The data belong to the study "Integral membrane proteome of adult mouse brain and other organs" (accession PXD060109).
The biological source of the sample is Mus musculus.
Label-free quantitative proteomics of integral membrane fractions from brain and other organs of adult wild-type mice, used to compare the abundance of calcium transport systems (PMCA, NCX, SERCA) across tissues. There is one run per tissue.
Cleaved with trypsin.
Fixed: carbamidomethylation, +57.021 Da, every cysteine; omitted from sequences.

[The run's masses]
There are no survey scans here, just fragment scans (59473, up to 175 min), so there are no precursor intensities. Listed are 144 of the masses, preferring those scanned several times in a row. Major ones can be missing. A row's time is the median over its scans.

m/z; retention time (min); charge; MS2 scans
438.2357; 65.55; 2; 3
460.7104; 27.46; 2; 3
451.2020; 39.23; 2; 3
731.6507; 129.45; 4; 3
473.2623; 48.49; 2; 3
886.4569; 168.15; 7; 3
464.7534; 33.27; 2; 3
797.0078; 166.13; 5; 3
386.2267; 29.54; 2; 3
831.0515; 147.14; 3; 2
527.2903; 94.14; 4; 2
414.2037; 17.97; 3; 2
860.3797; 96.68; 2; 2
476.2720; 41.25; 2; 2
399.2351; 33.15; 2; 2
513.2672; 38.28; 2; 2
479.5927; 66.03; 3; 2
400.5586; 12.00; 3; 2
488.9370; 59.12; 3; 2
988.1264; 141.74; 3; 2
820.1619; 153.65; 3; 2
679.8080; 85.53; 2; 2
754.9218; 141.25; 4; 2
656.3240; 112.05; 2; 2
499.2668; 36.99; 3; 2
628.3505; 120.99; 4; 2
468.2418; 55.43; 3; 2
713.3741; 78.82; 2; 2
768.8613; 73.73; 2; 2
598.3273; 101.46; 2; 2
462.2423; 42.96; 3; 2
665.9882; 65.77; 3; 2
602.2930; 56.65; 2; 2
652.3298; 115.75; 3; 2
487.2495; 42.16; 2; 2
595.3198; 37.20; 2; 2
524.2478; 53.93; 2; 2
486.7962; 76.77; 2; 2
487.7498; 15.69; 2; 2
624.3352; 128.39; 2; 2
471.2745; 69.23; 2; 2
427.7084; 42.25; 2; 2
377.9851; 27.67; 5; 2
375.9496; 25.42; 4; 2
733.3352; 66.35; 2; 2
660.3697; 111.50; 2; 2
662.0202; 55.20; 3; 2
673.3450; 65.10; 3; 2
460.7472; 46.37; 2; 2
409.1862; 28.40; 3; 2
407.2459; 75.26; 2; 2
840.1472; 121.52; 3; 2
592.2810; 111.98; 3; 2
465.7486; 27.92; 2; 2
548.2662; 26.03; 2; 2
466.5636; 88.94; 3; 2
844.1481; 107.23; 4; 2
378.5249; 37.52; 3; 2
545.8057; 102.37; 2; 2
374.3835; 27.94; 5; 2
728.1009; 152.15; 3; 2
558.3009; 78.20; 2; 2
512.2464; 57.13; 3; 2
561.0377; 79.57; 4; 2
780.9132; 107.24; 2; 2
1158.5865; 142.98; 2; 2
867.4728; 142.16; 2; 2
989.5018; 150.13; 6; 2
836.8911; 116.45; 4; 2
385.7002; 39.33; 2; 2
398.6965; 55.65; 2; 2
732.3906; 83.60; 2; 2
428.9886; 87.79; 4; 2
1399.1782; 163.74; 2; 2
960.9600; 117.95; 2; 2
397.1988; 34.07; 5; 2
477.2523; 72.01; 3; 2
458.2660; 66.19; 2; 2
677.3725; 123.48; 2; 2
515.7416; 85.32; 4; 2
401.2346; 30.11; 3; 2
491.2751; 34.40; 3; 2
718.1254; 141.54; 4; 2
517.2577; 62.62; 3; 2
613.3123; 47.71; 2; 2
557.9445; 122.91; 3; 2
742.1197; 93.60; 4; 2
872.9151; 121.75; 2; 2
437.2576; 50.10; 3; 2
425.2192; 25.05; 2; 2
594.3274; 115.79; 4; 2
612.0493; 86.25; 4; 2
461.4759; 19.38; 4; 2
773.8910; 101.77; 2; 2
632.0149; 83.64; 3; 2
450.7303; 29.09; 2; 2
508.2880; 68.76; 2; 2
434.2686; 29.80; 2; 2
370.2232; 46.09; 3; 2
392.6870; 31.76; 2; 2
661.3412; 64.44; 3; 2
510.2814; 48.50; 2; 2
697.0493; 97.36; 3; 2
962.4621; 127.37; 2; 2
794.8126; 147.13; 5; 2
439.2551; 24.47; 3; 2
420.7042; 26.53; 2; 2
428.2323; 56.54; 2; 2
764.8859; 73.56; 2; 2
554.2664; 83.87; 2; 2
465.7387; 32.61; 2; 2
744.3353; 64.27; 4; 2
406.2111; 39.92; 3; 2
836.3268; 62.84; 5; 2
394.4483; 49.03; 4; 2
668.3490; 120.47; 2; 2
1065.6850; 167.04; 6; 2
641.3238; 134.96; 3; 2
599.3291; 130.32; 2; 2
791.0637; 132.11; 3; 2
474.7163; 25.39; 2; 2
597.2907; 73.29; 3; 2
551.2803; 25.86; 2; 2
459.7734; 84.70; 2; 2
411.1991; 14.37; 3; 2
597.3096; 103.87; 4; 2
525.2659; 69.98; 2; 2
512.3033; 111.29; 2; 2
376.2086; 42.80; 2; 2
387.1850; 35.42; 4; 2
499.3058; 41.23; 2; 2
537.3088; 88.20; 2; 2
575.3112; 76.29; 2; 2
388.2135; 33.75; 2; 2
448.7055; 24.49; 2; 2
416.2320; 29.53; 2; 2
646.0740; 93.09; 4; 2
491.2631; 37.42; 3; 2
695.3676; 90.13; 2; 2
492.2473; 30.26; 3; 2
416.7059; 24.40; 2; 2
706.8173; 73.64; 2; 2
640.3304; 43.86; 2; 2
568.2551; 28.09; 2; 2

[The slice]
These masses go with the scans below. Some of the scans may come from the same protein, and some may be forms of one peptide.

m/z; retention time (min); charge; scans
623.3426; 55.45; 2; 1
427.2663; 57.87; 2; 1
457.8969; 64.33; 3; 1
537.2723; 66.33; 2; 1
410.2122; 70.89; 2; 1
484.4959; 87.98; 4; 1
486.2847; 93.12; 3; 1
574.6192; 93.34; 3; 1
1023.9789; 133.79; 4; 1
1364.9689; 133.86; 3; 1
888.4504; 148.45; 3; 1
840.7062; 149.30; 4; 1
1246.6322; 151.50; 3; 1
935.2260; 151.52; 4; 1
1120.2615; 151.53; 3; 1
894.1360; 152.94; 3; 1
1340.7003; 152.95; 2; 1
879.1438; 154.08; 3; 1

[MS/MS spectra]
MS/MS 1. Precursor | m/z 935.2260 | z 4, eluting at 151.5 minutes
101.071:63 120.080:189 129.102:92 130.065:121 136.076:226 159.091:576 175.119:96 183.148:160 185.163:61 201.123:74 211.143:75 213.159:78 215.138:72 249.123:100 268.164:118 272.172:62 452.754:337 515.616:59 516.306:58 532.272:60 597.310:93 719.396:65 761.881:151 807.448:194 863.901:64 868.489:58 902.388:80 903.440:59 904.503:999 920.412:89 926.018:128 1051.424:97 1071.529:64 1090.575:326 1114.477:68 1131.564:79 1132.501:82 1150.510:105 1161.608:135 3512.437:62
Matched peaks: 175.119 is y1 +R | 597.310 is y5 | 807.448 is y7 +PI | 904.503 is y8 +P | 452.754 is y8²⁺ | 1090.575 is y9 +W | 1161.608 is y10 +A | 920.412 is b9 | 1051.424 is b10 +M | 1150.510 is b11 +V | 902.388 is b9-H2O | 1132.501 is b11-H2O | 215.138 is a2 | 183.148 is int(PL-CO) | 211.143 is int(PL) | 249.123 is int(FT) | 268.164 is int(PLG) | 101.071 is imm. Q | 120.080 is imm. F | 136.076 is imm. Y | 159.091 is imm. W
Top hit: ELGGFTEDAMVPLGLYTGQLALNWAWPPIFFGAR (strong)
From: Translocator protein (Tspo, P50637)

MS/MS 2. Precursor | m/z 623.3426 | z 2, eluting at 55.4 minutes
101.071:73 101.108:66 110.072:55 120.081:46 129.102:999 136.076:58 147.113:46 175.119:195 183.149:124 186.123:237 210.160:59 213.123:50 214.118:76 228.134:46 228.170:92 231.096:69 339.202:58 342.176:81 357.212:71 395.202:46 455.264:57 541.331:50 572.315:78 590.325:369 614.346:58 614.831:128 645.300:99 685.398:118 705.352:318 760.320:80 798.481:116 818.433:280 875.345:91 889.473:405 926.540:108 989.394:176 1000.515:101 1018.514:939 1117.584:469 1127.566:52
Matched peaks: 175.119 is y1 +R | 590.325 is y5 | 705.352 is y6 +D | 818.433 is y7 +L | 889.473 is y8 +A | 1018.514 is y9 +E | 1117.584 is y10 +V | 228.170 is b2 +KV | 357.212 is b3 +E | 541.331 is b5 +AL | 572.315 is y5-H2O | 210.160 is b2-H2O | 339.202 is b3-H2O | 101.108 is a1 | 614.831 is precursor-NH3²⁺ | 101.071 is imm. Q
Top hit: KVEALDSLQSR (very strong)
From: Mitofusin-2 (Mfn2, Q80U63)

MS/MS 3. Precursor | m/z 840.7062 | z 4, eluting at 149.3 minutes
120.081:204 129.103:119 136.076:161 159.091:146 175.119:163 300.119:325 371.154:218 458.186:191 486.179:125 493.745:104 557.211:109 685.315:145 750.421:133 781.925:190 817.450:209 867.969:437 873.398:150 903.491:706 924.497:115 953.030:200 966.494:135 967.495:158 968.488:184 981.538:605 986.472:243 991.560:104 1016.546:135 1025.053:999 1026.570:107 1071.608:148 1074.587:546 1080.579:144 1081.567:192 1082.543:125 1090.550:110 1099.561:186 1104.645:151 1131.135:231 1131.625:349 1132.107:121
Matched peaks: 175.119 is y1 +R | 781.925 is y14²⁺ | 817.450 is y15²⁺ +A | 867.969 is y16²⁺ +T | 903.491 is y17²⁺ +A | 953.030 is y18²⁺ +V | 981.538 is y19²⁺ +G | 1025.053 is y20²⁺ +S | 1074.587 is y21²⁺ +V | 1131.135 is y22²⁺ +L | 873.398 is b8 | 986.472 is b9 +L | 1099.561 is b10 +L | 1016.546 is y20-NH3²⁺ | 486.179 is b4-NH3 | 1082.543 is b10-NH3 | 159.091 is imm. W
Top hit: QMGWALADLLLVSGVATATTLAWHRVSPPAAR (strong)
From: Translocator protein (Tspo, P50637)

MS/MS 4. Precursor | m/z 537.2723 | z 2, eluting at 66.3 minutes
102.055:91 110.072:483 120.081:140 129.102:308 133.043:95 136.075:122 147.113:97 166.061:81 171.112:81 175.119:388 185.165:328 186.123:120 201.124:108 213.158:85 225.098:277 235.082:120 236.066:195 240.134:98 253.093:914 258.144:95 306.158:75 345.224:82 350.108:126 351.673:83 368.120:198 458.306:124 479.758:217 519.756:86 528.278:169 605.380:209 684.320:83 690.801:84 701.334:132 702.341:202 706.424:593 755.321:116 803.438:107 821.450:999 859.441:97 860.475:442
Matched peaks: 175.119 is y1 +R | 345.224 is y3 +AV | 458.306 is y4 +L | 605.380 is y5 +F | 706.424 is y6 +T | 821.450 is y7 +D | 479.758 is y8²⁺ +H | 253.093 is b2 +DH | 368.120 is b3 +D | 803.438 is y7-H2O | 235.082 is b2-H2O | 350.108 is b3-H2O | 225.098 is a2 | 171.112 is int(AV) | 110.072 is imm. H | 120.081 is imm. F
Top hit: DHDTFLAVR (very strong)
From: Vesicular integral-membrane protein VIP36 (Lman2, Q9DBH5)

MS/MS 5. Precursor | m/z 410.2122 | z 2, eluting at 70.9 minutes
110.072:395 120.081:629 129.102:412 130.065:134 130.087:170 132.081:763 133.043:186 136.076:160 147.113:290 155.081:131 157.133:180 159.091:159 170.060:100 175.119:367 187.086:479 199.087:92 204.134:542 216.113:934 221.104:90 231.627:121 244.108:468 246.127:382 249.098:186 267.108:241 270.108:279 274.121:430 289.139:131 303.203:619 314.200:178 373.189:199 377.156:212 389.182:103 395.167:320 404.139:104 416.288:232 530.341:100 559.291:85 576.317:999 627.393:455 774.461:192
Matched peaks: 147.113 is y1 +K | 204.134 is y2 +G | 303.203 is y3 +V | 416.288 is y4 +I | 576.317 is y5 +C | 244.108 is b2 +GW | 404.139 is b3 +C | 129.102 is y1-H2O | 130.087 is y1-NH3 | 559.291 is y5-NH3 | 373.189 is y6-NH3²⁺ | 216.113 is a2 | 133.043 is imm. C(cam) | 159.091 is imm. W
Top hit: GWCIVGK (very strong)
From: E3 ubiquitin ligase Rnf121 (Rnf121, Q8R1Z9)

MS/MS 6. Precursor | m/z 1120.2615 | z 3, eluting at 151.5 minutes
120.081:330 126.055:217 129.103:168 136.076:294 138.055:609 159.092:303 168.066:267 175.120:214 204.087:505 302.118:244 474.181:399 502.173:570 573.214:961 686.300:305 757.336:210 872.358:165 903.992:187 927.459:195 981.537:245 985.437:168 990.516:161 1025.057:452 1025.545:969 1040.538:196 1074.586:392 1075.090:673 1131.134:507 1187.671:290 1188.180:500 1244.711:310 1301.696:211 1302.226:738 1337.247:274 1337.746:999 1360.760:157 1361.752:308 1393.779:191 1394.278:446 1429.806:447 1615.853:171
Compared with scan 3, this peptide measures about 1.03 Da lighter. Recurring here: that scan's y1, y19²⁺, y20²⁺, y21²⁺ and y22²⁺. Shifted by that mass: scan 3's b8 to 872.358, b9 to 985.437.
Matched peaks: 175.120 is y1 +R | 1360.760 is y12 | 981.537 is y19²⁺ | 1025.057 is y20²⁺ +S | 1074.586 is y21²⁺ +V | 1131.134 is y22²⁺ +L | 1187.671 is y23²⁺ +L | 1337.247 is y26²⁺ +ADL | 1393.779 is y27²⁺ +L | 502.173 is b4 | 573.214 is b5 +A | 686.300 is b6 +L | 757.336 is b7 +A | 872.358 is b8 +D | 985.437 is b9 +L | 1615.853 is y15-H2O | 474.181 is a4 | 159.092 is imm. W | 1075.090 is y21²⁺+i | 1188.180 is y23²⁺+i | 1394.278 is y27²⁺+i
Top hit: [Gln->pyro-Glu]-QM[Oxidation]GWALADLLLVSGVATATTLAWHRVSPPAAR (strong)
From: Translocator protein (Tspo, P50637)

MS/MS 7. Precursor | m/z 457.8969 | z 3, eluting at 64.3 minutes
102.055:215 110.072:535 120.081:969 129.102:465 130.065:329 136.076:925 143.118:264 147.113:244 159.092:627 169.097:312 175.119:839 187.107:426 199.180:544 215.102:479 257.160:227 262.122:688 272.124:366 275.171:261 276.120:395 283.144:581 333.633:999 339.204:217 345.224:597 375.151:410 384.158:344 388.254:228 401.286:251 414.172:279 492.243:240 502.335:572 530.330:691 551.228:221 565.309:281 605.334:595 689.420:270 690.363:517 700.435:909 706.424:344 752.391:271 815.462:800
Relative to scan 4, the neutral mass is about 298.14 Da heavier. Recurring here: that scan's y1, y3 and y6. Shifted by that mass: that scan's b2 to 551.228 (b4 here).
Matched peaks: 175.119 is y1 +R | 345.224 is y3 +AV | 706.424 is y6 +TFL | 414.172 is b3 +[Formyl]-NRD | 551.228 is b4 +H | 276.120 is b4²⁺ | 333.633 is b5²⁺ +D | 384.158 is b6²⁺ +T | 257.160 is y2-NH3 | 375.151 is b6-H2O²⁺ | 110.072 is imm. H | 120.081 is imm. F
Top hit: [Formyl]-NRDHDTFLAVR (weak)
From: Vesicular integral-membrane protein VIP36 (Lman2, Q9DBH5), if the peptide is right

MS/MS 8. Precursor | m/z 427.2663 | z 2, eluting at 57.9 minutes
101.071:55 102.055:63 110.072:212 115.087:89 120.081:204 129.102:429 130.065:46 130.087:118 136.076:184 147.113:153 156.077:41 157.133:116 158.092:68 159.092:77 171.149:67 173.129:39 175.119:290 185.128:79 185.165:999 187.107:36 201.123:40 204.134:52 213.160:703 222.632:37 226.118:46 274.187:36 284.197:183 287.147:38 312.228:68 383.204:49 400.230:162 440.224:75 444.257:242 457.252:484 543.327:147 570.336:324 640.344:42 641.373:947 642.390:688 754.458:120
Matched peaks: 175.119 is y1 +R | 400.230 is y4 +PGA | 457.252 is y5 +G | 570.336 is y6 +L | 641.373 is y7 +A | 754.458 is y8 +L | 213.160 is b2 +VL | 284.197 is b3 +A | 158.092 is y1-NH3 | 383.204 is y4-NH3 | 440.224 is y5-NH3 | 185.165 is a2 | 157.133 is int(LA-CO) | 185.128 is int(LA) | 226.118 is int(PGA)
Top hit: VLALGPGAR (very strong)
From: Peroxisomal ATPase PEX6 (Pex6, Q99LC9)
Probably co-isolated: VIVVPTAR, 2+, precursor 427.78. Ions: 312.228 is b3 | 444.257 is y4 | 543.327 is y5 | 642.390 is y6

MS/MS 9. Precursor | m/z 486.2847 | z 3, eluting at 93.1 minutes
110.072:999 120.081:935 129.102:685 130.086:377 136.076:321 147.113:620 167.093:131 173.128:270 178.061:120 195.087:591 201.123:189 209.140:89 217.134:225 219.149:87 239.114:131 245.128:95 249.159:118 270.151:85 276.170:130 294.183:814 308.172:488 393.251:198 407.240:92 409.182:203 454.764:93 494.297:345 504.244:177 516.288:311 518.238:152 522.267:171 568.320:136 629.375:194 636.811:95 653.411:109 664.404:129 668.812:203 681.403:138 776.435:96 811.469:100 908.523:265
Matched peaks: 516.288 is y4 | 629.375 is y5 +I | 776.435 is y6 +F | 201.123 is b2 +LS | 568.320 is b5 +RPN | 681.403 is b6 +I | 173.128 is a2 | 653.411 is a6 | 120.081 is imm. F
Top hit: LSRPNIFILNNR (strong)
From: Mitofusin-2 (Mfn2, Q80U63)
Probably co-isolated: LGHVDQM[Oxidation]THPFGLTVFK, 4+, precursor 486.50. Ions: 147.113 is y1 | 294.183 is y2 | 308.172 is b3 | 393.251 is y3 | 407.240 is b4 | 494.297 is y4 | 522.267 is b5 | 664.404 is y6 | 811.469 is y7 | 908.523 is y8

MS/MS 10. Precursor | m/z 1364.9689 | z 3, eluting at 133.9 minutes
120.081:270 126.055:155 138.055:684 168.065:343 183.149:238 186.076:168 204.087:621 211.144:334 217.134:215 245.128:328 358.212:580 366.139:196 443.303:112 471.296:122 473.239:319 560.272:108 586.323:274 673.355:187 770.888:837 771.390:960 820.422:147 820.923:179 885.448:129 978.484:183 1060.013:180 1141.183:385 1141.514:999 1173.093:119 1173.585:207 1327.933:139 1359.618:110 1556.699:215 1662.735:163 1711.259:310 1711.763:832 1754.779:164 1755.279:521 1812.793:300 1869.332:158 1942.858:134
Matched peaks: 770.888 is y13²⁺ | 820.422 is y14²⁺ +V | 211.144 is b2 +LP | 358.212 is b3 +F | 471.296 is b4 +L | 586.323 is b5 +D | 673.355 is b6 +S | 183.149 is a2 | 443.303 is a4 | 473.239 is int(PFLD) | 560.272 is int(PFLDS) | 120.081 is imm. F | 771.390 is y13²⁺+i | 820.923 is y14²⁺+i
Top hit: LPFLDSPPDSQCFEDQVYWEVPGEQETETQRPLR (weak)
From: Ammonium transporter Rh type B (Rhbg, Q8BUX5), if the peptide is right

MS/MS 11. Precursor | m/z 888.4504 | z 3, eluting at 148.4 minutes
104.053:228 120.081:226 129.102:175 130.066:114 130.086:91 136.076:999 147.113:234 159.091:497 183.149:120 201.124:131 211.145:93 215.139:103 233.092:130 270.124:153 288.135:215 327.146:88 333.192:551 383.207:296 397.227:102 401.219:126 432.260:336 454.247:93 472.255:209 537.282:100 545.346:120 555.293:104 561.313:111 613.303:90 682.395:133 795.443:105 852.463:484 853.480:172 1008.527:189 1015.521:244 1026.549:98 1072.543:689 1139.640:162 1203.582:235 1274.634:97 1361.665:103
Matched peaks: 147.113 is y1 +K | 333.192 is y2 +W | 432.260 is y3 +V | 545.346 is y4 +I | 795.443 is y6 +SY | 852.463 is y7 +G | 1015.521 is y8 +Y | 1072.543 is y9 +G | 1203.582 is y10 +M | 1274.634 is y11 +A | 1361.665 is y12 +S | 288.135 is b2 +WT | 401.219 is b3 +L | 472.255 is b4 +A | 682.395 is b6 +PI | 1026.549 is b9 +WGT | 1139.640 is b10 +L | 129.102 is y1-H2O | 130.086 is y1-NH3 | 270.124 is b2-H2O | 383.207 is b3-H2O | 454.247 is b4-H2O | 1008.527 is b9-H2O | 183.149 is int(PI-CO) | 211.145 is int(PI) | 215.139 is int(TL) | 397.227 is int(PIW) | 555.293 is int(PIWGT) | 104.053 is imm. M | 136.076 is imm. Y | 159.091 is imm. W
Top hit: WTLAPIWGTLYSAMGYGSYIVWK (very strong)
From: Translocator protein (Tspo, P50637)

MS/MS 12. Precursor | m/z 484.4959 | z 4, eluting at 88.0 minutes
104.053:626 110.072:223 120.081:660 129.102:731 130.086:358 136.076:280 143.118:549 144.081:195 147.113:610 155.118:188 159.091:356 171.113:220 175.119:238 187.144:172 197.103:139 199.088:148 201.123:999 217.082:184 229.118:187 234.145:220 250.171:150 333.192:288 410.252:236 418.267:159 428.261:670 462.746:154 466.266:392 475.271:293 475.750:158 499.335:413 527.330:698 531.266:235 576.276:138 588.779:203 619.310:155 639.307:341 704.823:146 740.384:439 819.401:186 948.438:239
Matched peaks: 147.113 is y1 +K | 333.192 is y2 +W | 576.276 is y4 +NE | 819.401 is y6 +DK | 948.438 is y7 +E | 531.266 is y8²⁺ +L | 588.779 is y9²⁺ +D | 639.307 is y10²⁺ +T | 704.823 is y11²⁺ +M | 428.261 is b4 | 527.330 is b5 +V | 129.102 is y1-H2O | 130.086 is y1-NH3 | 197.103 is b2-NH3 | 410.252 is b4-H2O | 499.335 is a5 | 201.123 is int(TV) | 217.082 is int(TD) | 229.118 is int(DL) | 104.053 is imm. M | 159.091 is imm. W
Top hit: GRLTVMTDLEDKNEWK (very strong)
From: Vesicular integral-membrane protein VIP36 (Lman2, Q9DBH5)

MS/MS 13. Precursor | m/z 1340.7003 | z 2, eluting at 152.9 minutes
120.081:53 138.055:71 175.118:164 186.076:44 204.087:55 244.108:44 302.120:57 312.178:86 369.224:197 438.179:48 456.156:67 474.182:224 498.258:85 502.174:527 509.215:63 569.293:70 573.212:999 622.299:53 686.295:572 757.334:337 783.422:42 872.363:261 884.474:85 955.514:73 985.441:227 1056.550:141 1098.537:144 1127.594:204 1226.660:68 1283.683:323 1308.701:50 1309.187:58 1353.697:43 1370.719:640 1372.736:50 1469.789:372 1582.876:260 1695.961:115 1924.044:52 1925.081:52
Relative to scan 6, the neutral mass is about 678.38 Da lighter. The peaks in common include scan 6's b4, b5, b6, b7, b8, b9 and y1.
Matched peaks: 175.118 is y1 +R | 312.178 is y2 +H | 498.258 is y3 +W | 569.293 is y4 +A | 783.422 is y6 +TL | 884.474 is y7 +T | 955.514 is y8 +A | 1056.550 is y9 +T | 1127.594 is y10 +A | 1226.660 is y11 +V | 1283.683 is y12 +G | 1370.719 is y13 +S | 1469.789 is y14 +V | 1582.876 is y15 +L | 1695.961 is y16 +L | 1924.044 is y18 +DL | 502.174 is b4 | 573.212 is b5 +A | 686.295 is b6 +L | 757.334 is b7 +A | 872.363 is b8 +D | 985.441 is b9 +L | 1098.537 is b10 +L | 1353.697 is y13-NH3 | 438.179 is b4-CH4SO | 509.215 is b5-CH4SO | 622.299 is b6-CH4SO | 474.182 is a4 | 1308.701 is precursor-CH4SO²⁺ | 244.108 is int(GW)
Top hit: [Gln->pyro-Glu]-QM[Oxidation]GWALADLLLVSGVATATTLAWHR (very strong)
From: Translocator protein (Tspo, P50637)

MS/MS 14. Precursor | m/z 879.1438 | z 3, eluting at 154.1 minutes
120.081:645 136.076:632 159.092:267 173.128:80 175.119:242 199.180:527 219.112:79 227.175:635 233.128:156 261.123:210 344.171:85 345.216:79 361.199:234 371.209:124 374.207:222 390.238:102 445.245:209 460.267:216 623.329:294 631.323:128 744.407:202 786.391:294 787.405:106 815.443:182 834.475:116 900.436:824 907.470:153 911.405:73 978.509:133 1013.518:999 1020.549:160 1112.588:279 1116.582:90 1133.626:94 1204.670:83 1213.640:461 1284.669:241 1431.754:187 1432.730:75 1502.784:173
Matched peaks: 175.119 is y1 +R | 361.199 is y2 +W | 460.267 is y3 +V | 623.329 is y4 +Y | 786.391 is y5 +Y | 900.436 is y6 +N | 1013.518 is y7 +L | 1112.588 is y8 +V | 1213.640 is y9 +T | 1284.669 is y10 +A | 1431.754 is y11 +F | 1502.784 is y12 +A | 227.175 is b2 +LL | 390.238 is b3 +Y | 834.475 is b7 | 1020.549 is b8 +W | 1133.626 is b9 +L | 1204.670 is b10 +A | 344.171 is y2-NH3 | 199.180 is a2 | 219.112 is int(AF) | 233.128 is int(YP-CO) | 261.123 is int(YP) | 371.209 is int(LAW) | 374.207 is int(LYP) | 445.245 is int(PYLA) | 631.323 is int(PYLAW) | 744.407 is int(PYLAWL) | 120.081 is imm. F | 136.076 is imm. Y | 159.092 is imm. W
Top hit: LLYPYLAWLAFATVLNYYVWR (very strong)
From: Translocator protein (Tspo, P50637)

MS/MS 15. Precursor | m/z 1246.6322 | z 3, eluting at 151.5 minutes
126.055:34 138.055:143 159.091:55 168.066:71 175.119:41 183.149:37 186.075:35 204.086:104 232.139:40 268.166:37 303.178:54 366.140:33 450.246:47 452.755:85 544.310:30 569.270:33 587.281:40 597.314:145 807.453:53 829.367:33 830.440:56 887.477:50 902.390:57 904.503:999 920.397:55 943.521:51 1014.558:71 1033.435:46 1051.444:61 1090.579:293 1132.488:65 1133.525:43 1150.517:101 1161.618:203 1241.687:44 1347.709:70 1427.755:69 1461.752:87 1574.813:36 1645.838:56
The same neutral mass as scan 1, in a different charge state and at about the same time. Shared peaks include scan 1's b11, y1, y5, y7, y8, y8²⁺, y9 and y10.
Matched peaks: 175.119 is y1 +R | 303.178 is y3 +GA | 450.246 is y4 +F | 597.314 is y5 +F | 807.453 is y7 +PI | 904.503 is y8 +P | 452.755 is y8²⁺ | 1090.579 is y9 +W | 1161.618 is y10 +A | 1347.709 is y11 +W | 1461.752 is y12 +N | 1574.813 is y13 +L | 920.397 is b9 | 1051.444 is b10 +M | 1150.517 is b11 +V | 887.477 is y8-NH3 | 587.281 is b6-H2O | 902.390 is b9-H2O | 1033.435 is b10-H2O | 1132.488 is b11-H2O | 268.166 is int(PLG) | 544.310 is int(PLGLY) | 159.091 is imm. W
Top hit: ELGGFTEDAMVPLGLYTGQLALNWAWPPIFFGAR (strong)
From: Translocator protein (Tspo, P50637)

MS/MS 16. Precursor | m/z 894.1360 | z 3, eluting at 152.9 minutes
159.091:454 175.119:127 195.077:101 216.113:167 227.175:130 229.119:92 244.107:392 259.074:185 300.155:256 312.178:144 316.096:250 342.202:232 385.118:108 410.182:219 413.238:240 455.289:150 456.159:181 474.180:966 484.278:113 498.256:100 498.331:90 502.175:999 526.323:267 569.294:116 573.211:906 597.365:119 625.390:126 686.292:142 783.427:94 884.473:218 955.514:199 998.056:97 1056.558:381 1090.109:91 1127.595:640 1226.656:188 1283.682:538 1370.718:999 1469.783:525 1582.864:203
The same neutral mass as scan 13, in a different charge state and at about the same time. Shared peaks include scan 13's y8, y9, y10, y11, y12, y13, y14 and y15.
Matched peaks: 175.119 is y1 +R | 312.178 is y2 +H | 498.256 is y3 +W | 569.294 is y4 +A | 783.427 is y6 +TL | 884.473 is y7 +T | 955.514 is y8 +A | 1056.558 is y9 +T | 1127.595 is y10 +A | 1226.656 is y11 +V | 1283.682 is y12 +G | 1370.718 is y13 +S | 1469.783 is y14 +V | 1582.864 is y15 +L | 998.056 is y19²⁺ | 1090.109 is y21²⁺ +AL | 259.074 is b2 +[Gln->pyro-Glu]-QM[Oxidation] | 316.096 is b3 +G | 502.175 is b4 +W | 573.211 is b5 +A | 686.292 is b6 +L | 195.077 is b2-CH4SO | 474.180 is a4 | 216.113 is int(GW-CO) | 227.175 is int(LL) | 229.119 is int(DL) | 244.107 is int(GW) | 300.155 is int(LAD) | 342.202 is int(DLL) | 413.238 is int(LADL) | 455.289 is int(DLLL) | 159.091 is imm. W
Top hit: [Gln->pyro-Glu]-QM[Oxidation]GWALADLLLVSGVATATTLAWHR (very strong)
From: Translocator protein (Tspo, P50637)

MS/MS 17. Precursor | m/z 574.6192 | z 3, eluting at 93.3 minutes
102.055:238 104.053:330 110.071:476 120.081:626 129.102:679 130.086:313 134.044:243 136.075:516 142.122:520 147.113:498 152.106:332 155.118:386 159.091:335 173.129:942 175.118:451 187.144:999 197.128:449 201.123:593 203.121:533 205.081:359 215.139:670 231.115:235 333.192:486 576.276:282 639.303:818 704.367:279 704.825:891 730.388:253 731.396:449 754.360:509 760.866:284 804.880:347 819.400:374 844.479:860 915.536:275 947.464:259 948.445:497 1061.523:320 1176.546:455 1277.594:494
Compared with scan 12, the neutral mass is about 213.12 Da lighter. The peaks in common include that scan's y1, y2, y4, y6, y7, y10²⁺ and y11²⁺. Shifted by that mass: that scan's b4 to 215.139 (b2 here).
Matched peaks: 147.113 is y1 +K | 333.192 is y2 +W | 576.276 is y4 +NE | 704.367 is y5 +K | 819.400 is y6 +D | 948.445 is y7 +E | 1061.523 is y8 +L | 1176.546 is y9 +D | 1277.594 is y10 +T | 639.303 is y10²⁺ | 704.825 is y11²⁺ +M | 754.360 is y12²⁺ +V | 804.880 is y13²⁺ +T | 215.139 is b2 +LT | 129.102 is y1-H2O | 130.086 is y1-NH3 | 197.128 is b2-H2O | 187.144 is a2 | 173.129 is int(TV-CO) | 201.123 is int(TV) | 203.121 is int(VM-CO) | 231.115 is int(VM) | 102.055 is imm. E | 104.053 is imm. M | 159.091 is imm. W
Top hit: LTVMTDLEDKNEWK (very strong)
From: Vesicular integral-membrane protein VIP36 (Lman2, Q9DBH5)

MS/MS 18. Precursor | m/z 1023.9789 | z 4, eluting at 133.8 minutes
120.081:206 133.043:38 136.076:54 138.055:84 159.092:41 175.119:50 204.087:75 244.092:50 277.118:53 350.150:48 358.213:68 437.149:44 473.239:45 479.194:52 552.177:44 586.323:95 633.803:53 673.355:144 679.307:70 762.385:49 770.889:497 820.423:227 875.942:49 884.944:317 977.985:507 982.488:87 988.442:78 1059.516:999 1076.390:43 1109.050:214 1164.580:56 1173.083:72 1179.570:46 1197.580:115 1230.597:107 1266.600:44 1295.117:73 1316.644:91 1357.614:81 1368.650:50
Matched peaks: 175.119 is y1 +R | 770.889 is y13²⁺ | 820.423 is y14²⁺ +V | 884.944 is y15²⁺ +E | 977.985 is y16²⁺ +W | 1059.516 is y17²⁺ +Y | 1109.050 is y18²⁺ +V | 1173.083 is y19²⁺ +Q | 1230.597 is y20²⁺ +D | 1295.117 is y21²⁺ +E | 1368.650 is y22²⁺ +F | 358.213 is b3 +LPF | 586.323 is b5 +LD | 673.355 is b6 +S | 982.488 is b9 +PPD | 1197.580 is b11 +SQ | 1357.614 is b12 +C | 875.942 is y15-H2O²⁺ | 1179.570 is b11-H2O | 244.092 is int(DQ) | 277.118 is int(FE) | 350.150 is int(YW) | 437.149 is int(CFE) | 473.239 is int(PFLD) | 479.194 is int(YWE) | 552.177 is int(CFED) | 120.081 is imm. F | 133.043 is imm. C(cam) | 136.076 is imm. Y | 159.092 is imm. W
Top hit: LPFLDSPPDSQCFEDQVYWEVPGEQETETQRPLR (strong)
From: Ammonium transporter Rh type B (Rhbg, Q8BUX5)

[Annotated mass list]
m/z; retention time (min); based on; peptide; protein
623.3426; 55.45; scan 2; KVEALDSLQSR; Mfn2
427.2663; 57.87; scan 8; VLALGPGAR; Pex6
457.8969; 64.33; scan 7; [Formyl]-NRDHDTFLAVR (uncertain); Lman2, if the peptide is right
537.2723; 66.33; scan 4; DHDTFLAVR; Lman2
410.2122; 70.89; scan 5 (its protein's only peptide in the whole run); GWCIVGK; Rnf121 (rests on one peptide)
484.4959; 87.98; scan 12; GRLTVMTDLEDKNEWK; Lman2
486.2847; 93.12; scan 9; LSRPNIFILNNR; Mfn2
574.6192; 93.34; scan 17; LTVMTDLEDKNEWK; Lman2
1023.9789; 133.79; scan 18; LPFLDSPPDSQCFEDQVYWEVPGEQETETQRPLR; Rhbg
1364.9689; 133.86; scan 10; LPFLDSPPDSQCFEDQVYWEVPGEQETETQRPLR (uncertain); Rhbg, if the peptide is right
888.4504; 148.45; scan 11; WTLAPIWGTLYSAMGYGSYIVWK; Tspo
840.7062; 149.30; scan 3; QMGWALADLLLVSGVATATTLAWHRVSPPAAR; Tspo
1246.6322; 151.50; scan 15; ELGGFTEDAMVPLGLYTGQLALNWAWPPIFFGAR; Tspo
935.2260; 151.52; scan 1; ELGGFTEDAMVPLGLYTGQLALNWAWPPIFFGAR; Tspo
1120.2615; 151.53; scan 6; [Gln->pyro-Glu]-QM[Oxidation]GWALADLLLVSGVATATTLAWHRVSPPAAR; Tspo
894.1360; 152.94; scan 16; [Gln->pyro-Glu]-QM[Oxidation]GWALADLLLVSGVATATTLAWHR; Tspo
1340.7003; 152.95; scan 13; [Gln->pyro-Glu]-QM[Oxidation]GWALADLLLVSGVATATTLAWHR; Tspo
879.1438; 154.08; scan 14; LLYPYLAWLAFATVLNYYVWR; Tspo

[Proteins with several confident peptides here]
- Scans 1, 3, 6, 11, 13, 14, 15 and 16: 5 peptides of Translocator protein (Tspo, P50637). These scans cover residues 47-156 of its 169 residues.
- Scans 2 and 9: 2 peptides of Mitofusin-2 (Mfn2, Q80U63). These scans cover residues 248-259 and 720-730 of its 757 residues.
- Scans 4, 12 and 17: 3 peptides of Vesicular integral-membrane protein VIP36 (Lman2, Q9DBH5). These scans cover residues 212-220 and 224-239 of its 358 residues. Scan 7 may belong here too.